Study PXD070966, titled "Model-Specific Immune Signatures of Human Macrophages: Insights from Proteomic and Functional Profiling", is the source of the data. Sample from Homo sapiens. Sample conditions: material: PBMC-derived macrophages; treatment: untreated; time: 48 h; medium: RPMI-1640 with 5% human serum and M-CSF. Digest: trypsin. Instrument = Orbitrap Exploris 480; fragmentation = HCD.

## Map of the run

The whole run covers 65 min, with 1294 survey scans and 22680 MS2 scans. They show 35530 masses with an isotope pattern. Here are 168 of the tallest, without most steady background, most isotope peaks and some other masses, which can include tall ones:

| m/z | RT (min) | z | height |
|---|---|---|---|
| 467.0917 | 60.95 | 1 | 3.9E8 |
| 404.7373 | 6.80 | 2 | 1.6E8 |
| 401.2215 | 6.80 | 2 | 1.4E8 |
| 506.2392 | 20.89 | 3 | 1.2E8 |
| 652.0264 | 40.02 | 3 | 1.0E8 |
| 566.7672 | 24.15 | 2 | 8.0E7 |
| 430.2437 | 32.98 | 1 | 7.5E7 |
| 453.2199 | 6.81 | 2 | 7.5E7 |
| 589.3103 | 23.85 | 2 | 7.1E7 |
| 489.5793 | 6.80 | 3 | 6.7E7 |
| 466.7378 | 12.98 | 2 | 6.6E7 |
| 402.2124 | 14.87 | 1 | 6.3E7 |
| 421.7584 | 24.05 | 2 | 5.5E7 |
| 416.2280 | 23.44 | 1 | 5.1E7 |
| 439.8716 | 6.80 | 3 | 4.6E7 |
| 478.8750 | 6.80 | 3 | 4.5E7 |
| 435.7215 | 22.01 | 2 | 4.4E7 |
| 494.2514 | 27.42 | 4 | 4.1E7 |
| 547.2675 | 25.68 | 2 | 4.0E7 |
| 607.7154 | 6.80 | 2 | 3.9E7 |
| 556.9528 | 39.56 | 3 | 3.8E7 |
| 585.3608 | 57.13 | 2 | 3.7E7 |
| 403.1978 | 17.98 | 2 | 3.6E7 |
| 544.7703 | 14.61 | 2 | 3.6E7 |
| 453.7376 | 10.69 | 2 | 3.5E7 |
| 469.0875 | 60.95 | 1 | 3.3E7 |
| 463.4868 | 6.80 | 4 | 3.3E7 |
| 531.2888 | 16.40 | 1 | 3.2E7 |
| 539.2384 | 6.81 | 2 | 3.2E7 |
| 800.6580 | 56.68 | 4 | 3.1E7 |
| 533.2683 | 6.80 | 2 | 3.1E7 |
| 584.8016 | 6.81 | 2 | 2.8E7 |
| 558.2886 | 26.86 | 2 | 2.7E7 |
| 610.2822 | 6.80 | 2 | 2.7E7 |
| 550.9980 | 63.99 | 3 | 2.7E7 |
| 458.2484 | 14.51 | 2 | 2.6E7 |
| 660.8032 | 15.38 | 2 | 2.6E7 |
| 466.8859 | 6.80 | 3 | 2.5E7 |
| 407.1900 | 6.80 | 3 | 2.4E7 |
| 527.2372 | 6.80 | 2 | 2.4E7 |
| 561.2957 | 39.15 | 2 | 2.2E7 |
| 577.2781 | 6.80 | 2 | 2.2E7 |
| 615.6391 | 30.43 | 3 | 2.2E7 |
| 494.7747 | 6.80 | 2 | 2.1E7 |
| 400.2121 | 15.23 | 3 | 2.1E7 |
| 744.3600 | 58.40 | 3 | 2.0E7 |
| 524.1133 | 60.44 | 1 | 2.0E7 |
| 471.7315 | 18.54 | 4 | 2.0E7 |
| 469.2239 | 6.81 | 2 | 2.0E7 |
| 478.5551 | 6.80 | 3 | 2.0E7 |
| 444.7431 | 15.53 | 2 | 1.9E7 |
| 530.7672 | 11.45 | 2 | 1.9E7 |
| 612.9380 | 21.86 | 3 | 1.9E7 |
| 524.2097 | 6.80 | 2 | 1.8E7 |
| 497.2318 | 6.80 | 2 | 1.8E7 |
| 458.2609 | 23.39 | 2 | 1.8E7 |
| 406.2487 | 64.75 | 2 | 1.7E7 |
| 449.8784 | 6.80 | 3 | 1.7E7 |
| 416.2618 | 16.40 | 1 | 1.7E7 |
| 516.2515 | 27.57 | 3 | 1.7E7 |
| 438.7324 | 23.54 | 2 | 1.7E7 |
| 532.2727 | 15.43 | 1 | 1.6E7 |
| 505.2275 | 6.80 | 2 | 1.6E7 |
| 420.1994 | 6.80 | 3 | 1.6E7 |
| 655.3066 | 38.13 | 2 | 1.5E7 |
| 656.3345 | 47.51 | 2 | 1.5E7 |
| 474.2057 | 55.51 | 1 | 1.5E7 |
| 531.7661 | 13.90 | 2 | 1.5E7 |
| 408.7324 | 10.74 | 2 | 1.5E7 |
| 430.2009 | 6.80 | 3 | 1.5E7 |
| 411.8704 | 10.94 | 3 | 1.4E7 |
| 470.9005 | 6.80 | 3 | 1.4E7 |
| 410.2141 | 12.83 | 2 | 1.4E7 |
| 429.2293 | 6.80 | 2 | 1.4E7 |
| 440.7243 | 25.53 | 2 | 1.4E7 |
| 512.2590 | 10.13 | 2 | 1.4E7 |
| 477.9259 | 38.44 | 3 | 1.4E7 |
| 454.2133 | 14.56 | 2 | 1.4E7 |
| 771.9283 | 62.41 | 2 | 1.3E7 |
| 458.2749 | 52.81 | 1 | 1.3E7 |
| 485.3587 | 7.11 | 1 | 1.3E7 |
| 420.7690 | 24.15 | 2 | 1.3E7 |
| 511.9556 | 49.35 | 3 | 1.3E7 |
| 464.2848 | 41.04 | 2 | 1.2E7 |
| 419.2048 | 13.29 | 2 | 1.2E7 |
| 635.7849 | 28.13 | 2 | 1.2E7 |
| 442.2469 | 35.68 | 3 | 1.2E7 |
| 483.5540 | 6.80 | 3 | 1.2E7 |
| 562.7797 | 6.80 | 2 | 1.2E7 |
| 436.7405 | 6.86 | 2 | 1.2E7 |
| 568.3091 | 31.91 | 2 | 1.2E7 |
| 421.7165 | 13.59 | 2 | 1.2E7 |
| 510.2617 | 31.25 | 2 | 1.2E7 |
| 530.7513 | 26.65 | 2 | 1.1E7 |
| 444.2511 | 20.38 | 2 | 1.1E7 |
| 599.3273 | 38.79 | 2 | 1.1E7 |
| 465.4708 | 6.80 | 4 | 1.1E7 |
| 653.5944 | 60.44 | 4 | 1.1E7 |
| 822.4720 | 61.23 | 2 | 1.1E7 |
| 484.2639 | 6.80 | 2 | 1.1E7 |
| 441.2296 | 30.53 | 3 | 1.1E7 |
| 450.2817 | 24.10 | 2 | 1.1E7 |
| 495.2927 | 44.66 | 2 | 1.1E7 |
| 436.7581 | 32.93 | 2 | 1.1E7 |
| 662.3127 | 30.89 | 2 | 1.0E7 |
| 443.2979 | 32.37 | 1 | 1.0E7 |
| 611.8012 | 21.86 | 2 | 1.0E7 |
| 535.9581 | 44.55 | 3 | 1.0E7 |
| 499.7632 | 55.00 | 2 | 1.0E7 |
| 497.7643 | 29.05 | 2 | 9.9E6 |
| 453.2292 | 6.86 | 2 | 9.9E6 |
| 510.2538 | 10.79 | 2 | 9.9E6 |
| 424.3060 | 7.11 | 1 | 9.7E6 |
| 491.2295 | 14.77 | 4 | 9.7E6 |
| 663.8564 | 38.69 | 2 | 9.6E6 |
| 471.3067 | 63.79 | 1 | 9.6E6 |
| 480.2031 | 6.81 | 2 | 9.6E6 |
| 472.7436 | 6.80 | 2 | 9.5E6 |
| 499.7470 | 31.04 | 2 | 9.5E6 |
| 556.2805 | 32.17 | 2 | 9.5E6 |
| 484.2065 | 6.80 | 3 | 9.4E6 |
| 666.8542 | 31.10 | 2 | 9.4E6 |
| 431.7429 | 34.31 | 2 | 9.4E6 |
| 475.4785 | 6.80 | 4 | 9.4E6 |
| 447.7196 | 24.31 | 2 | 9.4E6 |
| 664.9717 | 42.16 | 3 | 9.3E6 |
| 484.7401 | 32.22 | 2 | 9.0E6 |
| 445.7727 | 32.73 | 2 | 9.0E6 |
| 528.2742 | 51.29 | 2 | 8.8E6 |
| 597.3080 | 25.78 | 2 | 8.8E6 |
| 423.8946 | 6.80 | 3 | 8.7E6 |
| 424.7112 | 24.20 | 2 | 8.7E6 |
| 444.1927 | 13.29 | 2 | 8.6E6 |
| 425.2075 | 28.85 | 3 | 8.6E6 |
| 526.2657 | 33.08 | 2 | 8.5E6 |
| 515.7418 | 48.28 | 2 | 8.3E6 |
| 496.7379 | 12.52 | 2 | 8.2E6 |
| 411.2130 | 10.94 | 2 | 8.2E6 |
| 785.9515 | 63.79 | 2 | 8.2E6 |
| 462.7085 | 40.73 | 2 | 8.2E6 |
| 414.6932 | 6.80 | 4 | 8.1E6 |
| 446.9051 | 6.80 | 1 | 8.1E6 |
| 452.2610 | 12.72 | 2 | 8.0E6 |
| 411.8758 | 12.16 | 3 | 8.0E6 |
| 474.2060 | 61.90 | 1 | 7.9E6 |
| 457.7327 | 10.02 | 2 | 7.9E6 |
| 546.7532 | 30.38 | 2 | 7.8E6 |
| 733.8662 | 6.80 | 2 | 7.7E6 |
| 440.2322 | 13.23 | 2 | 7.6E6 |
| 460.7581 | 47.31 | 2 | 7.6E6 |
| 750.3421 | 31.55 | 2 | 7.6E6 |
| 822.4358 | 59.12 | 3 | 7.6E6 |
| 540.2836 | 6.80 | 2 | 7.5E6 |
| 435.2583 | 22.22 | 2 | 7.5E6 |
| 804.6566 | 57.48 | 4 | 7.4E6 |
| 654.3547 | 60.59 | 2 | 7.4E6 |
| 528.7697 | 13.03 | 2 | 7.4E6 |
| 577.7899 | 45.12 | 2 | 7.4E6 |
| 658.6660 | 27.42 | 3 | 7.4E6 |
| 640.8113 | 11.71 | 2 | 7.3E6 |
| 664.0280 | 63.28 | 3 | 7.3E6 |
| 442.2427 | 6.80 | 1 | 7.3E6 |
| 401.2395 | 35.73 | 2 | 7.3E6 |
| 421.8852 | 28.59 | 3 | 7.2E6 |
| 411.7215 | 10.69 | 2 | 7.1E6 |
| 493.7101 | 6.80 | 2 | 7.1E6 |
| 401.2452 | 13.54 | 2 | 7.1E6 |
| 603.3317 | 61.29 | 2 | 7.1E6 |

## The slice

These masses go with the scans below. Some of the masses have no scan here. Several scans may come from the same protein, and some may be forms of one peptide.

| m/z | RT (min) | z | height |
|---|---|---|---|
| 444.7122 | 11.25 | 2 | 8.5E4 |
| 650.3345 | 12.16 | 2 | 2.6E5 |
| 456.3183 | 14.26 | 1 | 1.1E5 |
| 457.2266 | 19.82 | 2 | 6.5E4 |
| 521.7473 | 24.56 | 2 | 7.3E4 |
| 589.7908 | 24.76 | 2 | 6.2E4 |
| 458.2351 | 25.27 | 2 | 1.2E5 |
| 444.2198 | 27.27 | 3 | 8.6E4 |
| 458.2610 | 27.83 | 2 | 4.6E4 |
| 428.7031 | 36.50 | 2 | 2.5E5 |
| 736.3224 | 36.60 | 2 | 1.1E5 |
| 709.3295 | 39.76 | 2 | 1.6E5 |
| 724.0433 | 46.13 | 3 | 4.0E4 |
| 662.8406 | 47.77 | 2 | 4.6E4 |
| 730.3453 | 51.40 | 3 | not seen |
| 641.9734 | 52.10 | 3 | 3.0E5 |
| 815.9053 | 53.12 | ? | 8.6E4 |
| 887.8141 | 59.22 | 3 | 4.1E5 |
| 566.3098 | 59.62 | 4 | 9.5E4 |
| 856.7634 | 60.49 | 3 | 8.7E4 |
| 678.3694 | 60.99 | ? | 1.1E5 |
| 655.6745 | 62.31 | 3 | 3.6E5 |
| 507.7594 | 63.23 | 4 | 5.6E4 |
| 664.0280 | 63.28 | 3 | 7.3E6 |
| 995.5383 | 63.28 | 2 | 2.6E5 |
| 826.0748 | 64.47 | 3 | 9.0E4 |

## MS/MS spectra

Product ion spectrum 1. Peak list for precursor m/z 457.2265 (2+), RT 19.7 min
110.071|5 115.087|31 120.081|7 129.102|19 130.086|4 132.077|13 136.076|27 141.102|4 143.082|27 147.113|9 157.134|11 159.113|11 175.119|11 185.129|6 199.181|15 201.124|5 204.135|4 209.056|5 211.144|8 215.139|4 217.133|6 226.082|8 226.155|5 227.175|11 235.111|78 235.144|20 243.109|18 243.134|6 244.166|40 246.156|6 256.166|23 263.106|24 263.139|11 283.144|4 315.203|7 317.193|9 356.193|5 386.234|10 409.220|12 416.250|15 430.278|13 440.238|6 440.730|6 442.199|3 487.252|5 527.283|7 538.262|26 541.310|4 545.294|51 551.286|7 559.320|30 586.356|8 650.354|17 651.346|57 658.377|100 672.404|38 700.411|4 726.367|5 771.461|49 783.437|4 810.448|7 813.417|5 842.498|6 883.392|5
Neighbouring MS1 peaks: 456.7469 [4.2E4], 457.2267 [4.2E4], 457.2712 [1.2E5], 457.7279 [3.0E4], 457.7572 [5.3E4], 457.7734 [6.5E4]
Call: M[+31.9898]VIEYAR
Match confidence: good
Peaks accounted for: Imm-Y at 136.08, y1 at 175.12, a2 at 235.11, y2 at 246.16, b2 at 263.11, y3 at 409.22, y4 at 538.26, y5 at 651.35

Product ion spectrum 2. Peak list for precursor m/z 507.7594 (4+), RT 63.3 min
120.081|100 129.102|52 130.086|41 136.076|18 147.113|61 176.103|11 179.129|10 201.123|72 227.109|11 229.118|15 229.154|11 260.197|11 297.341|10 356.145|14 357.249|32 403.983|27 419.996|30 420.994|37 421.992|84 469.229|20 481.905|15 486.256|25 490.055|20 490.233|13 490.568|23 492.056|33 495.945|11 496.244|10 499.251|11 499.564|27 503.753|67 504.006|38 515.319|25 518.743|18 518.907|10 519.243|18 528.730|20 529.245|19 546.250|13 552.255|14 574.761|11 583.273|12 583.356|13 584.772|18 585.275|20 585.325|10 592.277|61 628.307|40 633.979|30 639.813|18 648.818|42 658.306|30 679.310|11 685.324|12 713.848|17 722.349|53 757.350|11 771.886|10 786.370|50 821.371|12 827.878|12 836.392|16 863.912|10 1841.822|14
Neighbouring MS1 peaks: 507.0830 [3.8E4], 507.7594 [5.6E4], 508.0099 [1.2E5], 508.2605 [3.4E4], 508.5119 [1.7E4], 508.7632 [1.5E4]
Call: KEDLVFIFWAPESAPLK + a calcium ion in place of two protons (+37.947 Da) (site open)
Match confidence: good
Peaks accounted for: Imm-F at 120.08, y1-H2O at 129.10, y1-NH3 at 130.09, y1 at 147.11, y3++ at 179.13, y2 at 260.20, b3-NH3 at 356.15, y3 at 357.25, b4-NH3 at 469.23, b4 at 486.26, y5 at 515.32, y9++ at 518.74, y9++ isotope at 519.24, y10-H2O++ at 583.27, b5 at 585.33, y10++ at 592.28, y11-H2O++ at 639.81, y11++ at 648.82, y12++ at 722.35, b12++ at 757.35, y13++ at 771.89, b14-NH3++ at 827.88, b14++ at 836.39

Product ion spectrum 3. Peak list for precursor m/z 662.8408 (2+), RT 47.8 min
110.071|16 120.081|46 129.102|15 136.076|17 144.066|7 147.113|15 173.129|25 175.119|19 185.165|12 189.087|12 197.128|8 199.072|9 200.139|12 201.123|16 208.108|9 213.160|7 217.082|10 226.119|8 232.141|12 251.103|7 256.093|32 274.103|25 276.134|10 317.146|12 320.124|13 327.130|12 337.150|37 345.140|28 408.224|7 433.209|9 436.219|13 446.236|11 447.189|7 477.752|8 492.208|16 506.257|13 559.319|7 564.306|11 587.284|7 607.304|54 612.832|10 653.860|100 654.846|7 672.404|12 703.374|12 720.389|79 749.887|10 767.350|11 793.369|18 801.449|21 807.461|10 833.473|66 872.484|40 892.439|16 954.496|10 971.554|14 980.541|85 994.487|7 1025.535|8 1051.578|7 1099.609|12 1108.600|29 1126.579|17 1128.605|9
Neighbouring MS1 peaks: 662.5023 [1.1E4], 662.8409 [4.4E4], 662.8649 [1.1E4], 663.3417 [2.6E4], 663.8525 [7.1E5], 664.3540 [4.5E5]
Call: DTGAFLLTTTER
Match confidence: firm
Peaks accounted for: Imm-F at 120.08, y1 at 175.12, a2 at 189.09, b2-H2O at 199.07, b2 at 217.08, b3-H2O at 256.09, b3 at 274.10, int GAF at 276.13, a4 at 317.15, b4-H2O at 327.13, b4 at 345.14, b5 at 492.21, y4 at 506.26, b6-H2O at 587.28, y5 at 607.30, y6 at 720.39, y7 at 833.47, y8 at 980.54, y9 at 1051.58, y10 at 1108.60

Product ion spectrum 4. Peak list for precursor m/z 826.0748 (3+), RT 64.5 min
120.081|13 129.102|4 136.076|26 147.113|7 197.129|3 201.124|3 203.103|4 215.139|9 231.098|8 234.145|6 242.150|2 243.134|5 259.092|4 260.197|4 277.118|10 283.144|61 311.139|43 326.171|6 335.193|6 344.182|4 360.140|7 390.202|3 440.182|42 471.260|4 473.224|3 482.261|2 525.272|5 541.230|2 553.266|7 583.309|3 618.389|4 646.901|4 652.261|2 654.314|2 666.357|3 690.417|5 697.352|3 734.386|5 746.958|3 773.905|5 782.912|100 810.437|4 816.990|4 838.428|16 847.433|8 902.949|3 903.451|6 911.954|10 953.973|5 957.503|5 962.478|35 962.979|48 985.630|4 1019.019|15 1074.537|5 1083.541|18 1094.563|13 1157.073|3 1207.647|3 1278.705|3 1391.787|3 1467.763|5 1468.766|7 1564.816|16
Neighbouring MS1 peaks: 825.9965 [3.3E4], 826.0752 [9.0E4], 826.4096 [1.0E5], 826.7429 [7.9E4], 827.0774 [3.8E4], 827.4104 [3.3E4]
Call: YFEITEEPPYIHFLNTFTSK
Match confidence: firm
Peaks accounted for: Imm-F at 120.08, y1-H2O at 129.10, Imm-Y at 136.08, y1 at 147.11, int IT-H2O at 197.13, int TE-CO at 203.10, int IT at 215.14, int TE at 231.10, y2 at 234.15, int EI at 243.13, int EE at 259.09, int FE at 277.12, a2 at 283.14, b2 at 311.14, int EIT-H2O at 326.17, y3 at 335.19, int EIT at 344.18, int TEE at 360.14, int FEI at 390.20, b3 at 440.18, int PPYI at 471.26, int EITE at 473.22, y4 at 482.26, a4 at 525.27, b4 at 553.27, y5 at 583.31, b5 at 654.31, y6 at 697.35, y12++ at 734.39, y13-H2O++ at 773.91, y13++ at 782.91, y7 at 810.44, y14-H2O++ at 838.43, y14++ at 847.43, y15-H2O++ at 902.95, y15-H2O++ isotope at 903.45, y15++ at 911.95, y16-NH3++ at 953.97, y8 at 957.50, y16++ at 962.48, y16++ isotope at 962.98, y17++ at 1019.02, y18-H2O++ at 1074.54, y18++ at 1083.54, y9 at 1094.56, y19++ at 1157.07, y10 at 1207.65, y12 at 1467.76, y12 isotope at 1468.77, y13 at 1564.82
Probably mixed in: SALSGHLETVILGLLK/2 at m/z 825.99, with y2 at 260.20, b7 at 666.36, y9 at 985.63, b13 at 1278.71, b14 at 1391.79

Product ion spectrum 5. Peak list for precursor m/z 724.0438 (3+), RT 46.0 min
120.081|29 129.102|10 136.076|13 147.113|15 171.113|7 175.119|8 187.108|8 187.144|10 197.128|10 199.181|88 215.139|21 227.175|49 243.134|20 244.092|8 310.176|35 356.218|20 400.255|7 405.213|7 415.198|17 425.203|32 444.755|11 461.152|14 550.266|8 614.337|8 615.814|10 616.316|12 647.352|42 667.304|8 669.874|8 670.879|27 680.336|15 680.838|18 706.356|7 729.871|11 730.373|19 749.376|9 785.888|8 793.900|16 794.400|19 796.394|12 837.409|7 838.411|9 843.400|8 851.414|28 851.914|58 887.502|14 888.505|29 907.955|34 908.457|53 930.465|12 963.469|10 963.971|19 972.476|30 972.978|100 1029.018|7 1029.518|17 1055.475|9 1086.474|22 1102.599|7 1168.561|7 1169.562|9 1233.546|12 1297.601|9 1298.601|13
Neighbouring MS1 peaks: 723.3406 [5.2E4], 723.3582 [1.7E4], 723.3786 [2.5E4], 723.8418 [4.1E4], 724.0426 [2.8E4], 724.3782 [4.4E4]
Call: LLELDQVEGTGRPDPQAGFK
Match confidence: firm
Peaks accounted for: Imm-F at 120.08, y1-H2O at 129.10, y1 at 147.11, a2 at 199.18, b2 at 227.18, b3 at 356.22, y4-NH3 at 405.21, y12++ at 615.81, y12++ isotope at 616.32, y6 at 647.35, y13++ at 680.34, y13++ isotope at 680.84, y14++ at 729.87, y15++ at 793.90, y15++ isotope at 794.40, y16++ at 851.41, y17++ at 907.96, y17++ isotope at 908.46, b18-NH3++ at 930.47, y18-H2O++ at 963.47, y18-NH3++ at 963.97, y18++ at 972.48, y19++ at 1029.02

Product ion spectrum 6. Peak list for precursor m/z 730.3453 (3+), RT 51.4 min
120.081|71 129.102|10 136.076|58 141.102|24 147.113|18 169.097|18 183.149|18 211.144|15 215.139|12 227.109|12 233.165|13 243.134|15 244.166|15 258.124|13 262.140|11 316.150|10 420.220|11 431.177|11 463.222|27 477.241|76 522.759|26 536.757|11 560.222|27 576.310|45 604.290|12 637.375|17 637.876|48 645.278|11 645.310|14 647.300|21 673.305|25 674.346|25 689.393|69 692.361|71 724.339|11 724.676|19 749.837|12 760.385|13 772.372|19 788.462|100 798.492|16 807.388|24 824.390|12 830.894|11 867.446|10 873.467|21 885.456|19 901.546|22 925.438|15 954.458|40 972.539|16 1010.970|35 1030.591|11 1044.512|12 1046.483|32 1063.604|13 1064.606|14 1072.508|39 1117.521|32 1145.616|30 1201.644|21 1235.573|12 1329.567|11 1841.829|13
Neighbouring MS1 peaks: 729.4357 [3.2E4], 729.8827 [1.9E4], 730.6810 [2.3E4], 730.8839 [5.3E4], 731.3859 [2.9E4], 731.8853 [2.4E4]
Call: PATGRPEDTFYFDPEFTAK
Match confidence: firm
Peaks accounted for: Imm-F at 120.08, y1-H2O at 129.10, Imm-Y at 136.08, a2 at 141.10, y1 at 147.11, b2 at 169.10, b9++ at 463.22, b10++ at 536.76, y6-H2O at 674.35, y6 at 692.36, p-H2O+++ at 724.34, p-NH3+++ at 724.68, y7 at 807.39, b8 at 824.39, b9 at 925.44, y8 at 954.46, y17++ at 1010.97, a10 at 1044.51, y18++ at 1046.48, b10 at 1072.51, y9 at 1117.52, b11 at 1235.57

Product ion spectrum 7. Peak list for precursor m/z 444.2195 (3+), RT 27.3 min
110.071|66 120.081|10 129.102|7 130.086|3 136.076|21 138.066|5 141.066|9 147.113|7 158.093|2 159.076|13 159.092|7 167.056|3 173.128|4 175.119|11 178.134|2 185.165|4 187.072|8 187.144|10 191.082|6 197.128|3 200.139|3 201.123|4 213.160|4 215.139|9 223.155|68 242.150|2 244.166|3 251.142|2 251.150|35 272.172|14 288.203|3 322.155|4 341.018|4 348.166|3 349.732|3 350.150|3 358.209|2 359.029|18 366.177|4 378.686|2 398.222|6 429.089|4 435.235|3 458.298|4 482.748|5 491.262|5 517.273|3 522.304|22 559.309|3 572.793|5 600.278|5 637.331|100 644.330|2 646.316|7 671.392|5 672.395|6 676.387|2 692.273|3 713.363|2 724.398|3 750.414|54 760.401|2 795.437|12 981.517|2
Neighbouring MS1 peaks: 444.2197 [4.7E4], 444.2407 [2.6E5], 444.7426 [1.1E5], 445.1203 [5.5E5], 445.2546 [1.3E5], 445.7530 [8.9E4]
Call: GEYWAEHPTIK
Match confidence: firm
Peaks accounted for: Imm-H at 110.07, y1-H2O at 129.10, y1-NH3 at 130.09, Imm-Y at 136.08, y1 at 147.11, a2 at 159.08, Imm-W at 159.09, b2 at 187.07, y7++ at 398.22, y4 at 458.30, y8-NH3++ at 482.75, y8++ at 491.26, y9++ at 572.79, y6 at 724.40, y7 at 795.44, y8 at 981.52

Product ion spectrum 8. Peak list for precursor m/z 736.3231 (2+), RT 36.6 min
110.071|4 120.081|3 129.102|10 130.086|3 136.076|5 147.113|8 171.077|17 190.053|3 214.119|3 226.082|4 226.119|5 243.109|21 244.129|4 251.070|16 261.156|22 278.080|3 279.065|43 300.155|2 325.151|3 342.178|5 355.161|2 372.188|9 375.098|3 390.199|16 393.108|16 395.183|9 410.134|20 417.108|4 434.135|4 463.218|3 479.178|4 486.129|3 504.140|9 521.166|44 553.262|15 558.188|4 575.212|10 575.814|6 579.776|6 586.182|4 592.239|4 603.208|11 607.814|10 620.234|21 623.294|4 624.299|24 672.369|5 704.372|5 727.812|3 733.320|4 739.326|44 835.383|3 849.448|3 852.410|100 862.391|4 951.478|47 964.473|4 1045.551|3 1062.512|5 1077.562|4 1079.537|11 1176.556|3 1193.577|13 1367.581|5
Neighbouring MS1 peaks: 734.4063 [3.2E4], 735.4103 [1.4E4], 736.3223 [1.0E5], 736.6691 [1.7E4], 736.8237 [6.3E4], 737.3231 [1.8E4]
Call: DM[+31.9898]NQVLDAYENK
Match confidence: good
Peaks accounted for: y1-H2O at 129.10, y1-NH3 at 130.09, Imm-Y at 136.08, y1 at 147.11, int NQ at 243.11, y2-NH3 at 244.13, a2 at 251.07, y2 at 261.16, int M[+31.9898]N at 278.08, b2 at 279.07, int LDA at 300.16, int NQV at 342.18, y3-H2O at 372.19, b3-H2O at 375.10, y3 at 390.20, b3 at 393.11, int LDAY at 463.22, int DAYE at 479.18, b4-NH3 at 504.14, b4 at 521.17, y4 at 553.26, a5 at 592.24, b5-NH3 at 603.21, b5 at 620.23, y5 at 624.30, p-NH3++ at 727.81, b6 at 733.32, y6 at 739.33, y7-NH3 at 835.38, y7 at 852.41, y8 at 951.48, y9-NH3 at 1062.51, y9 at 1079.54, y10-NH3 at 1176.56, y10 at 1193.58

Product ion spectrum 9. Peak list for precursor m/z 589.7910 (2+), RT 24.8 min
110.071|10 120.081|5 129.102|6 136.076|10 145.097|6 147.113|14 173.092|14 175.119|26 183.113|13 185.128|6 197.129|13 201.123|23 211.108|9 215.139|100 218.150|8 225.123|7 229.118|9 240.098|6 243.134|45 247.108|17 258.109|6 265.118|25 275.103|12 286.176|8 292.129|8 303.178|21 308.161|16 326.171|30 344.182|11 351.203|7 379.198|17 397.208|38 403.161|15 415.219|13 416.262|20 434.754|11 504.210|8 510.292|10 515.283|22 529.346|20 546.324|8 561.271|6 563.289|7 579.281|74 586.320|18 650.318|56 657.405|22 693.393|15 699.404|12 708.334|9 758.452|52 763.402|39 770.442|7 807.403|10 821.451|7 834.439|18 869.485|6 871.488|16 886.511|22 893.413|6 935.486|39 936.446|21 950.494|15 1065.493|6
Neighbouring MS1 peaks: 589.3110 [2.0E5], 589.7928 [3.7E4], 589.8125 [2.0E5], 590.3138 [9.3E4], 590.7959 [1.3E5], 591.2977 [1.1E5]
Call: LEEVM[+31.9898]QELR
Match confidence: fair
Peaks accounted for: y1 at 175.12, a2 at 215.14, b2-H2O at 225.12, b2 at 243.13, a3 at 344.18, y5 at 708.33, y6 at 807.40, y7 at 936.45, y8 at 1065.49

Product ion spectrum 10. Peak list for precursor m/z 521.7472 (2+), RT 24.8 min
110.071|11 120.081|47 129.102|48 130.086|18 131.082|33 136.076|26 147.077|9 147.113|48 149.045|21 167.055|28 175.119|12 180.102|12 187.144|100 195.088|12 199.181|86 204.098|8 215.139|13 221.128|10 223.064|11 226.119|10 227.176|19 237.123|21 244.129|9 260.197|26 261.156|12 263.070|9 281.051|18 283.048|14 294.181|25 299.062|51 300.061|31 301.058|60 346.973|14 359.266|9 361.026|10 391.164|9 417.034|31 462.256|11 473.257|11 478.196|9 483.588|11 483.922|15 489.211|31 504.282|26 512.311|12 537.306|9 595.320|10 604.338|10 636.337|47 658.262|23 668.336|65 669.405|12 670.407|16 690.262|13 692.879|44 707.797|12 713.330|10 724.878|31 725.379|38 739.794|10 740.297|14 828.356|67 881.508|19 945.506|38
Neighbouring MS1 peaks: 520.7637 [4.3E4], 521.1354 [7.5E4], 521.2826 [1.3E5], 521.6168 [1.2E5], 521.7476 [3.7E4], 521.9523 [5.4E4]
Call: TLDAM[+31.9898]AFNK
Match confidence: fair
Peaks accounted for: Imm-F at 120.08, y1-H2O at 129.10, y1-NH3 at 130.09, y1 at 147.11, a2 at 187.14, b2 at 215.14, y2-NH3 at 244.13, y2 at 261.16, y6 at 713.33, y7 at 828.36

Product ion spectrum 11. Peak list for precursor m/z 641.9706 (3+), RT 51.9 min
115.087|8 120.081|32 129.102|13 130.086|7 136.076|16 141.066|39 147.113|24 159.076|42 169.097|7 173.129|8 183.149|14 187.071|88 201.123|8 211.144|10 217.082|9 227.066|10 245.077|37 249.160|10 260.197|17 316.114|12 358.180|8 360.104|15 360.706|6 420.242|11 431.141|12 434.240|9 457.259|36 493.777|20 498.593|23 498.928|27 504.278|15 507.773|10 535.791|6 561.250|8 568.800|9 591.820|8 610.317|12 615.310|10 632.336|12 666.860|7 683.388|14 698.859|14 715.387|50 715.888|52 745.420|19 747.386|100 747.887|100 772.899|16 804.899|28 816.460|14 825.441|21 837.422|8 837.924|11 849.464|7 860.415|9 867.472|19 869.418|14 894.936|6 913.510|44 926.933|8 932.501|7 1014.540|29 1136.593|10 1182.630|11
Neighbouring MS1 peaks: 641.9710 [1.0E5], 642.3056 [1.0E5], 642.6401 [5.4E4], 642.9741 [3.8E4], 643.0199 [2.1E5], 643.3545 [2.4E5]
Call: ADEDPIM[+15.9949]GFHQM[+15.9949]FLLK
Match confidence: firm
Peaks accounted for: Imm-F at 120.08, y1-H2O at 129.10, y1-NH3 at 130.09, y1 at 147.11, a2 at 159.08, b2 at 187.07, y2 at 260.20, b3 at 316.11, int PIM[+15.9949] at 358.18, int DED at 360.10, b4 at 431.14, y9++ at 568.80, y11-CH4SO++ at 666.86, y11++ at 698.86, y12-CH4SO++ at 715.39, y12-CH4SO++ isotope at 715.89, y12++ at 747.39, y12++ isotope at 747.89, y13-CH4SO++ at 772.90, y13++ at 804.90, y14-CH4SO++ at 837.42, y14-CH4SO++ isotope at 837.92, y14-H2O++ at 860.42, y14++ at 869.42, y15-CH4SO++ at 894.94, y15++ at 926.93, y7 at 932.50, y9 at 1136.59

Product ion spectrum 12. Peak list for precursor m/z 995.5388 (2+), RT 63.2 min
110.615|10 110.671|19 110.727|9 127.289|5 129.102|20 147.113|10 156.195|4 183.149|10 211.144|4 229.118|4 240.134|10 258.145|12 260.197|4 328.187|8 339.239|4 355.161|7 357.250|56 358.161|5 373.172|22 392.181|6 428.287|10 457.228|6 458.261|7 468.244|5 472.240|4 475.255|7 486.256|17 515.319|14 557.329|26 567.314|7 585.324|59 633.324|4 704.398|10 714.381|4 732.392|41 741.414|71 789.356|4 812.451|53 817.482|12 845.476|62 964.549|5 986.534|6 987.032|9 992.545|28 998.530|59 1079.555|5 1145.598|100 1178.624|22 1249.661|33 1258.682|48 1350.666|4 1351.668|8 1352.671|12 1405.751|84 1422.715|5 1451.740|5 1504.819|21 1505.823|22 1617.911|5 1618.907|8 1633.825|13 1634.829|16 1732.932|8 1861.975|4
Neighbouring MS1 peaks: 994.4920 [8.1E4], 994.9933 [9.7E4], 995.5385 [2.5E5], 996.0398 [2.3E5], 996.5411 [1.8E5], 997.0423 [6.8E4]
Compared with scan 2, the neutral mass is about 37.95 Da lighter. The peaks in common include scan 2's b4, b5, y1, y2, y3 and y5.
Call: KEDLVFIFWAPESAPLK
Match confidence: firm
Peaks accounted for: y1-H2O at 129.10, y1 at 147.11, int PL-CO at 183.15, int PL at 211.14, int DL at 229.12, b2-H2O at 240.13, b2 at 258.15, y2 at 260.20, int DLV at 328.19, y3-H2O at 339.24, b3-H2O at 355.16, y3 at 357.25, int EDL at 358.16, b3 at 373.17, y4 at 428.29, int EDLV at 457.23, a4 at 458.26, b4-H2O at 468.24, int DLVF at 475.26, b4 at 486.26, y5 at 515.32, a5 at 557.33, b5-H2O at 567.31, b5 at 585.32, a6 at 704.40, b6-H2O at 714.38, b6 at 732.39, y7 at 741.41, y8 at 812.45, a7 at 817.48, b7 at 845.48, a8 at 964.55, p-H2O++ at 986.53, p-NH3++ at 987.03, b8 at 992.55, y9 at 998.53, y10 at 1145.60, b9 at 1178.62, b10 at 1249.66, y11 at 1258.68, y12 at 1405.75, y13 at 1504.82, y13 isotope at 1505.82, y14 at 1617.91, y14 isotope at 1618.91, b14 at 1633.83, b14 isotope at 1634.83, y15 at 1732.93, y16 at 1861.98

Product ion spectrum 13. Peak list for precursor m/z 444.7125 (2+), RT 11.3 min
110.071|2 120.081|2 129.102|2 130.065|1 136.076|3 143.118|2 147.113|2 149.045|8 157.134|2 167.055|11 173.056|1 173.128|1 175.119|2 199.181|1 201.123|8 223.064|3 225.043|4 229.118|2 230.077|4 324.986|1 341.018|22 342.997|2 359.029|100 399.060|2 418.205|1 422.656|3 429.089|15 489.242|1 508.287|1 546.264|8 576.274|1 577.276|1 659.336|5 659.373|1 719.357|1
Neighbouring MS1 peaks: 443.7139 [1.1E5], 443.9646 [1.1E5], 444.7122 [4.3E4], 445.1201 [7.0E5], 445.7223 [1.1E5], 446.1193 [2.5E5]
Call: DGGLGAAGDR
Match confidence: good
Peaks accounted for: b2 at 173.06, y1 at 175.12, b3 at 230.08, y4 at 418.21, y5 at 489.24, y6 at 546.26

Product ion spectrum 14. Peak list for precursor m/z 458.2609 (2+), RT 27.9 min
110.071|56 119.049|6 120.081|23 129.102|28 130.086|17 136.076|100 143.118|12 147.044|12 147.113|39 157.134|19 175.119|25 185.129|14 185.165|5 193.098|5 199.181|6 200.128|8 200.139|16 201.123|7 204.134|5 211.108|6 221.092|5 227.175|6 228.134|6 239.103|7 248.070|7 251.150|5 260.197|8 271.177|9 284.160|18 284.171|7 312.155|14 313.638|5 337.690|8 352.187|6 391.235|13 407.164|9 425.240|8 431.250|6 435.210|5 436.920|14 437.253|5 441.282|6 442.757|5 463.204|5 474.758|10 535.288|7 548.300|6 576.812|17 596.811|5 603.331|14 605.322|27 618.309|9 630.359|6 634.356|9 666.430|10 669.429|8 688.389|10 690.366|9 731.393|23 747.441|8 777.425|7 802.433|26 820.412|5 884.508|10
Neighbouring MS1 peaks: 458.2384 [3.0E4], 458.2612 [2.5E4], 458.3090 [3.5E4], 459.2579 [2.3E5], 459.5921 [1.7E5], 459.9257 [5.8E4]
Call: KPSLDDLK
Match confidence: fair
Runners-up: IAIDNLEK (speculative)
Different peptides fit this precursor.
Peaks accounted for under the best match: y1-H2O at 129.10, y1-NH3 at 130.09, y1 at 147.11, y2 at 260.20, y5 at 603.33, y6 at 690.37
Probably mixed in: YGGPNHIVGSPFK/3 at m/z 458.24, with b2 at 221.09, y3 at 391.24, y5 at 535.29, y6 at 634.36, y7 at 747.44

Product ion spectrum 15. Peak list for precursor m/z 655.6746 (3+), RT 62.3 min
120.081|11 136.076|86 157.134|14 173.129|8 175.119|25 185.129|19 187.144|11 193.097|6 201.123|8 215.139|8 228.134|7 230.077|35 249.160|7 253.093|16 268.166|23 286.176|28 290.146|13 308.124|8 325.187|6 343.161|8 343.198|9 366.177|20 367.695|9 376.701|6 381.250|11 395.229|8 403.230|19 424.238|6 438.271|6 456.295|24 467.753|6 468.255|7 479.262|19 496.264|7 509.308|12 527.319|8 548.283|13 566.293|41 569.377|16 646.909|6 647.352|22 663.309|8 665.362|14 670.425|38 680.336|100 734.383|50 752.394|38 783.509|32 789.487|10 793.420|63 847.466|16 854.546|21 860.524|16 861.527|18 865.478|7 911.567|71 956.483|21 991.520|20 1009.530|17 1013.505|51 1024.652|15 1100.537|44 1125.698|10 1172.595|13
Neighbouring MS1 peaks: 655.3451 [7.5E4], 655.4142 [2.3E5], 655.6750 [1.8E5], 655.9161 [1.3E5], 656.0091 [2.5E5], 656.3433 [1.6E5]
Call: DHLLSVSLSGYINYLDR
Match confidence: firm
Peaks accounted for: Imm-Y at 136.08, int LS-CO at 173.13, y1 at 175.12, int LS at 201.12, int IN at 228.13, b2 at 253.09, y2 at 290.15, int SGY at 308.12, b3 at 366.18, b7-H2O++ at 367.70, b7++ at 376.70, y3 at 403.23, b8-H2O++ at 424.24, b9-H2O++ at 467.75, b4 at 479.26, b10-H2O++ at 496.26, b5-H2O at 548.28, b5 at 566.29, b6-H2O at 647.35, y5-NH3 at 663.31, b6 at 665.36, y5 at 680.34, b7-H2O at 734.38, b7 at 752.39, y6 at 793.42, b8-H2O at 847.47, b8 at 865.48, y7 at 956.48, b10-H2O at 991.52, b10 at 1009.53, y8 at 1013.51, y9 at 1100.54, b11 at 1172.60
Probably mixed in: ALTLGALTLPLAR/2 at m/z 655.41, with b2 at 185.13, b3 at 286.18, y4 at 456.30, b6 at 527.32, y5 at 569.38, y6 at 670.43, y7 at 783.51, y8 at 854.55, y9 at 911.57, y10 at 1024.65, y11 at 1125.70

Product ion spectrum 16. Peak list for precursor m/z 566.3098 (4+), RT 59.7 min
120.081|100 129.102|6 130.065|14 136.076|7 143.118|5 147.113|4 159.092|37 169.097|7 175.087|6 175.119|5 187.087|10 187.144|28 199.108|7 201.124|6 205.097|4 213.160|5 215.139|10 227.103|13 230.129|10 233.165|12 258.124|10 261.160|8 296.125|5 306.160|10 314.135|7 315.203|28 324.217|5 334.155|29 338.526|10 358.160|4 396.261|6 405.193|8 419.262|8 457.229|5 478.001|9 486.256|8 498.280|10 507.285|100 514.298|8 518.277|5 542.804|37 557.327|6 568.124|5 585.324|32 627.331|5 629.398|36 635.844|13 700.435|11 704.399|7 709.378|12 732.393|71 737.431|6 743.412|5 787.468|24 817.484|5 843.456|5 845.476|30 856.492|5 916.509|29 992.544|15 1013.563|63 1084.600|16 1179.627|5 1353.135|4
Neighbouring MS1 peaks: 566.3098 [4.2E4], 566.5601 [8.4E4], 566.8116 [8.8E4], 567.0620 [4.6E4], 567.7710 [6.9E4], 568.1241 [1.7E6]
Compared with scan 12, the neutral mass is about 272.15 Da heavier. Shared peaks include that scan's b4, b5, b6, b7, b8 and y1. Moved by the same mass: that scan's y3 to 629.40 (y5 here), y4 to 700.44 (y6 here), y5 to 787.47 (y7 here), y7 to 1013.56 (y9 here), y8 to 1084.60 (y10 here).
Call: KEDLVFIFWAPESAPLK[+57.0215]SK
Match confidence: fair
Peaks accounted for: Imm-F at 120.08, y1-H2O at 129.10, y1 at 147.11, Imm-W at 159.09, int AP at 169.10, b3++ at 187.09, int PE-CO at 199.11, int LV at 213.16, int PE at 227.10, int WA-CO at 230.13, int FI-CO at 233.17, int WA at 258.12, int FI at 261.16, int PES-H2O at 296.13, int FW-CO at 306.16, int PES at 314.14, y5++ at 315.20, int FW at 334.16, y9+++ at 338.53, int EDL at 358.16, int PLK[+57.0215] at 396.26, int FWA at 405.19, y3 at 419.26, int EDLV at 457.23, b4 at 486.26, y9-H2O++ at 498.28, y9++ at 507.29, int IFWA at 518.28, y10++ at 542.80, a5 at 557.33, b5 at 585.32, y11-NH3++ at 627.33, y5 at 629.40, y11++ at 635.84, y6 at 700.44, a6 at 704.40, y12++ at 709.38, b6 at 732.39, y7 at 787.47, a7 at 817.48, b7 at 845.48, y8 at 916.51, b8 at 992.54, y9 at 1013.56, y10 at 1084.60

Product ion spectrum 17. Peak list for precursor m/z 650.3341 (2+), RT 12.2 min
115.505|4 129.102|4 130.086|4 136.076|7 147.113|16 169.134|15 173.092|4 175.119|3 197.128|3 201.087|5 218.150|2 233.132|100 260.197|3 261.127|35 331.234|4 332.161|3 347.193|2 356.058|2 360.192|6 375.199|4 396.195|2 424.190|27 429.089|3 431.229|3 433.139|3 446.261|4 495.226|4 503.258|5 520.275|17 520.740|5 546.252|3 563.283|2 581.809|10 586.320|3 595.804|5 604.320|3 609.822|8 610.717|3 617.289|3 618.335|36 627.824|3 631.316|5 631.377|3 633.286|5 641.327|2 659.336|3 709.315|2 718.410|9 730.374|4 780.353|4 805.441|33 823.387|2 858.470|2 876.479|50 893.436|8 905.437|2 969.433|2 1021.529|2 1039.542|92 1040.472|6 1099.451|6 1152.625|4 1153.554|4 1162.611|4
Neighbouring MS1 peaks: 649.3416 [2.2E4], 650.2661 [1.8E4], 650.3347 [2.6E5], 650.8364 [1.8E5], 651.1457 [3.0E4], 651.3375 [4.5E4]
Call: M[+15.9949]IYASSK[+57.0215]DAIK
Match confidence: fair
Peaks accounted for: y1-H2O at 129.10, y1-NH3 at 130.09, Imm-Y at 136.08, y1 at 147.11, b2-CH4SO at 197.13, a2 at 233.13, y2 at 260.20, b2 at 261.13, y3 at 331.23, b3-CH4SO at 360.19, a3 at 396.20, b3 at 424.19, b4-CH4SO at 431.23, y4 at 446.26, b4 at 495.23, y9++ at 520.28, b9++ at 520.74, p-CH4SO++ at 618.34, y5 at 631.38, p-H2O++ at 641.33, y6 at 718.41, y7 at 805.44, y8-H2O at 858.47, y8 at 876.48, b8-CH4SO at 905.44, b8 at 969.43, y9-H2O at 1021.53, y9 at 1039.54, b9 at 1040.47, y10 at 1152.63, b10 at 1153.55

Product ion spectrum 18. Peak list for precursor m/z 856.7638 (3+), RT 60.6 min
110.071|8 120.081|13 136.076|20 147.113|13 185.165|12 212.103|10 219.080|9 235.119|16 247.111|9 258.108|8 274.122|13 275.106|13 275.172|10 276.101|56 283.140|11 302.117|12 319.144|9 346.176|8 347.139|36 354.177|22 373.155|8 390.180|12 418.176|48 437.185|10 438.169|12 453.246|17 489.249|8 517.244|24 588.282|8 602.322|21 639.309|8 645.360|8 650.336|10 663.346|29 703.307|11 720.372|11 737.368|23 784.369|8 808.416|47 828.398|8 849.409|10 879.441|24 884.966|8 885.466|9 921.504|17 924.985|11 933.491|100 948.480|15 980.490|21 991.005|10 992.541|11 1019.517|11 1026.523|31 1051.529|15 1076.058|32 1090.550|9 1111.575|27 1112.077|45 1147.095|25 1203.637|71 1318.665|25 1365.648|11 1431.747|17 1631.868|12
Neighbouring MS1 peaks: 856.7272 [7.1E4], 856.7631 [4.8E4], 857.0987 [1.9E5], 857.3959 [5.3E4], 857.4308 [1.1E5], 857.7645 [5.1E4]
Call: AGM[+15.9949]AAVADPHSLLDPNAIYQELQK
Match confidence: firm
Peaks accounted for: Imm-H at 110.07, Imm-Y at 136.08, y1 at 147.11, b3-CH4SO at 212.10, int M[+15.9949]A at 219.08, int PH at 235.12, int QE at 258.11, y2 at 275.17, b3 at 276.10, b4-CH4SO at 283.14, a4 at 319.14, b4 at 347.14, b5-CH4SO at 354.18, a5 at 390.18, b5 at 418.18, b6-CH4SO at 453.25, a6 at 489.25, b6 at 517.24, b7 at 588.28, y10++ at 602.32, b8-CH4SO at 639.31, y5 at 645.36, int PHSLLD at 663.35, b8 at 703.31, y6 at 808.42, y15++ at 884.97, y15++ isotope at 885.47, y7 at 921.50, y16-NH3++ at 924.99, y16++ at 933.49, y17++ at 991.01, y8 at 992.54, y18++ at 1026.52, y19++ at 1076.06, y20++ at 1111.58, y20++ isotope at 1112.08, y21++ at 1147.10, y10 at 1203.64, y11 at 1318.67, b14 at 1365.65, y12 at 1431.75, y14 at 1631.87

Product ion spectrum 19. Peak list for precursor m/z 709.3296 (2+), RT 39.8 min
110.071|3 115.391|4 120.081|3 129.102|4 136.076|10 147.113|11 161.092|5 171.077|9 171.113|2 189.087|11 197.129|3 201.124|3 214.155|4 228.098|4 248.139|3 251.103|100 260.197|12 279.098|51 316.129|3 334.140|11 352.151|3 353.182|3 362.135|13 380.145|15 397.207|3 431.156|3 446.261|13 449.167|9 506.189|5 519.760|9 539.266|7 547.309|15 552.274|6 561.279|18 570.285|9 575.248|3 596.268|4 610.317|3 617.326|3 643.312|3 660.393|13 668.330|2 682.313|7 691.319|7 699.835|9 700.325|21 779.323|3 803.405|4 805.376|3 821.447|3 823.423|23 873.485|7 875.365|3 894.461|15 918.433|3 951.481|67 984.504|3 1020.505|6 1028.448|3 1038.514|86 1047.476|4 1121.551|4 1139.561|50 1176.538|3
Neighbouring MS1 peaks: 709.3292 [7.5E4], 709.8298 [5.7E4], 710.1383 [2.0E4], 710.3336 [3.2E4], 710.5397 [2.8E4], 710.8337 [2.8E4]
Call: DYTSGAM[+31.9898]LTGELK
Match confidence: good
Peaks accounted for: y1-H2O at 129.10, Imm-Y at 136.08, y1 at 147.11, int TS-CO at 161.09, int TS-H2O at 171.08, int TS at 189.09, a2 at 251.10, y2 at 260.20, b2 at 279.10, a3 at 352.15, b3-H2O at 362.14, b3 at 380.15, y4 at 446.26, b4-H2O at 449.17, b5-H2O at 506.19, y10++ at 519.76, y5 at 547.31, y11-H2O++ at 561.28, y11++ at 570.29, y6 at 660.39, p-H2O++ at 700.33, y7 at 823.42, y8 at 894.46, y9 at 951.48, y10-H2O at 1020.51, y10 at 1038.51, y11-H2O at 1121.55, y11 at 1139.56

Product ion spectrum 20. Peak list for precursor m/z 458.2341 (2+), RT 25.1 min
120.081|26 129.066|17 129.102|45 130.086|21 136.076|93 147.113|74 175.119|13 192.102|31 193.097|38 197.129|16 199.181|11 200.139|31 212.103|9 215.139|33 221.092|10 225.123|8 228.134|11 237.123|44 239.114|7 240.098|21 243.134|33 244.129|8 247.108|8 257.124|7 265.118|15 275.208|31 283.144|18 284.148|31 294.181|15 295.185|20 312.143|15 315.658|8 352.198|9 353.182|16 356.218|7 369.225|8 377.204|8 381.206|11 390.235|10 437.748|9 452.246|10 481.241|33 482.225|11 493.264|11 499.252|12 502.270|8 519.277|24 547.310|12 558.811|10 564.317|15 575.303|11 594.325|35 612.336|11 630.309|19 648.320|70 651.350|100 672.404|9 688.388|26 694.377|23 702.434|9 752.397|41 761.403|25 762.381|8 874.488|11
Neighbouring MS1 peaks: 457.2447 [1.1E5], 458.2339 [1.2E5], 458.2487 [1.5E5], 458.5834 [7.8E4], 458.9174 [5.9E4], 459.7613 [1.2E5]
Call: YTSLM[+31.9898]LR
Match confidence: good
Peaks accounted for: Imm-Y at 136.08, y1 at 175.12, a2 at 237.12, b2-H2O at 247.11, b2 at 265.12, y4 at 564.32, y5 at 651.35, y6 at 752.40

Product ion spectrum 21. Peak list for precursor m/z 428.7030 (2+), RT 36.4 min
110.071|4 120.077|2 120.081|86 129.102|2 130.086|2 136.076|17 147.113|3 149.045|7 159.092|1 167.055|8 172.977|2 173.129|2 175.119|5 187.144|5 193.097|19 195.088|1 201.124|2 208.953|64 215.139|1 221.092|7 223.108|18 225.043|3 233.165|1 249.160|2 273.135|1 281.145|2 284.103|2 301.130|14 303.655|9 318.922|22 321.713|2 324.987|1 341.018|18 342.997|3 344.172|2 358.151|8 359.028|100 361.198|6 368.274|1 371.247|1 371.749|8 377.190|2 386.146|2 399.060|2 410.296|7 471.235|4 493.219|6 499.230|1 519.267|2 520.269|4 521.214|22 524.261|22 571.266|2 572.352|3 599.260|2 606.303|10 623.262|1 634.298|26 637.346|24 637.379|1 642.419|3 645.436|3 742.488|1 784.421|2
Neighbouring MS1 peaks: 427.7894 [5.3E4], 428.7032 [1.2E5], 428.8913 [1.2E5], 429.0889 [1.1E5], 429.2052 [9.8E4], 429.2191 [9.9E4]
Call: YHGYIFG
Match confidence: fair
Peaks accounted for: Imm-H at 110.07, Imm-F at 120.08, Imm-Y at 136.08, y2 at 223.11, a2 at 273.14, b2 at 301.13, b3 at 358.15, int HGYI at 471.24, a4 at 493.22, b4 at 521.21, a5 at 606.30, b5 at 634.30

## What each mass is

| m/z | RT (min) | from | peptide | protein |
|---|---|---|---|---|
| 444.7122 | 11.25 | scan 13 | DGGLGAAGDR | DOK3 |
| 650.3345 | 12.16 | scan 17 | M[+15.9949]IYASSK[+57.0215]DAIK (uncertain) | CFL1 (or a close relative), if the peptide is right |
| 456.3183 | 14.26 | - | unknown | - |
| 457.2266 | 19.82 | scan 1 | M[+31.9898]VIEYAR | HEXB |
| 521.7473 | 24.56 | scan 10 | TLDAM[+31.9898]AFNK (uncertain) | HEXB, if the peptide is right |
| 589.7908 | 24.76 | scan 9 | LEEVM[+31.9898]QELR (uncertain) | CORO1B, if the peptide is right |
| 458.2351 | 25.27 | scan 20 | YTSLM[+31.9898]LR | WDR1 |
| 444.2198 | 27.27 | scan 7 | GEYWAEHPTIK | HERC4 |
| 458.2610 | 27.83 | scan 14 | KPSLDDLK (uncertain) | HERC4, if the peptide is right |
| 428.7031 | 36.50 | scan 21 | YHGYIFG (uncertain) | HEXB, if the peptide is right |
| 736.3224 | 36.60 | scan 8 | DM[+31.9898]NQVLDAYENK | WARS1 |
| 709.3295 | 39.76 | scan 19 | DYTSGAM[+31.9898]LTGELK | WARS1 |
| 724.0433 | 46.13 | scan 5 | LLELDQVEGTGRPDPQAGFK | DOK3 |
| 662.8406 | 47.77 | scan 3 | DTGAFLLTTTER | DOK3 |
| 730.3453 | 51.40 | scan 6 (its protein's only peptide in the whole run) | PATGRPEDTFYFDPEFTAK | RPS6KA3 (rests on one peptide) |
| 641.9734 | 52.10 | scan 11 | ADEDPIM[+15.9949]GFHQM[+15.9949]FLLK | NUTF2 |
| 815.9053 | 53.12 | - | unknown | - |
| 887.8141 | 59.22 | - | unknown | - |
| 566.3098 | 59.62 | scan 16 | KEDLVFIFWAPESAPLK[+57.0215]SK (uncertain) | CFL1 (or a close relative), if the peptide is right |
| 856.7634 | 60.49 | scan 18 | AGM[+15.9949]AAVADPHSLLDPNAIYQELQK | SLC27A1 |
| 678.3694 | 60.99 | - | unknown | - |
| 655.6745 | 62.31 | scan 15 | DHLLSVSLSGYINYLDR | WDR1 |
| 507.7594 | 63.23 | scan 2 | KEDLVFIFWAPESAPLK plus a calcium ion in place of two protons (+37.947 Da), site not determined | CFL1 (or a close relative) |
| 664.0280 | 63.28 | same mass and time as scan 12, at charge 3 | KEDLVFIFWAPESAPLK | CFL1 (or a close relative) |
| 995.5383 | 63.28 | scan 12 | KEDLVFIFWAPESAPLK | CFL1 (or a close relative) |
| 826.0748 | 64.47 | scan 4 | YFEITEEPPYIHFLNTFTSK | CORO1B |

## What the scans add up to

- Scans 3, 5 and 13: 3 peptides of Docking protein 3 (DOK3, Q7L591). These scans cover residues 106-115, 147-158 and 456-475 of its 496 residues.
- Scans 8 and 19: 2 peptides of Tryptophan--tRNA ligase, cytoplasmic (WARS1, P23381). These scans cover residues 142-153 and 419-431 of its 471 residues.
- Scans 15 and 20: 2 peptides of WD repeat-containing protein 1 (WDR1, O75083). These scans cover residues 290-306 and 390-396 of its 606 residues.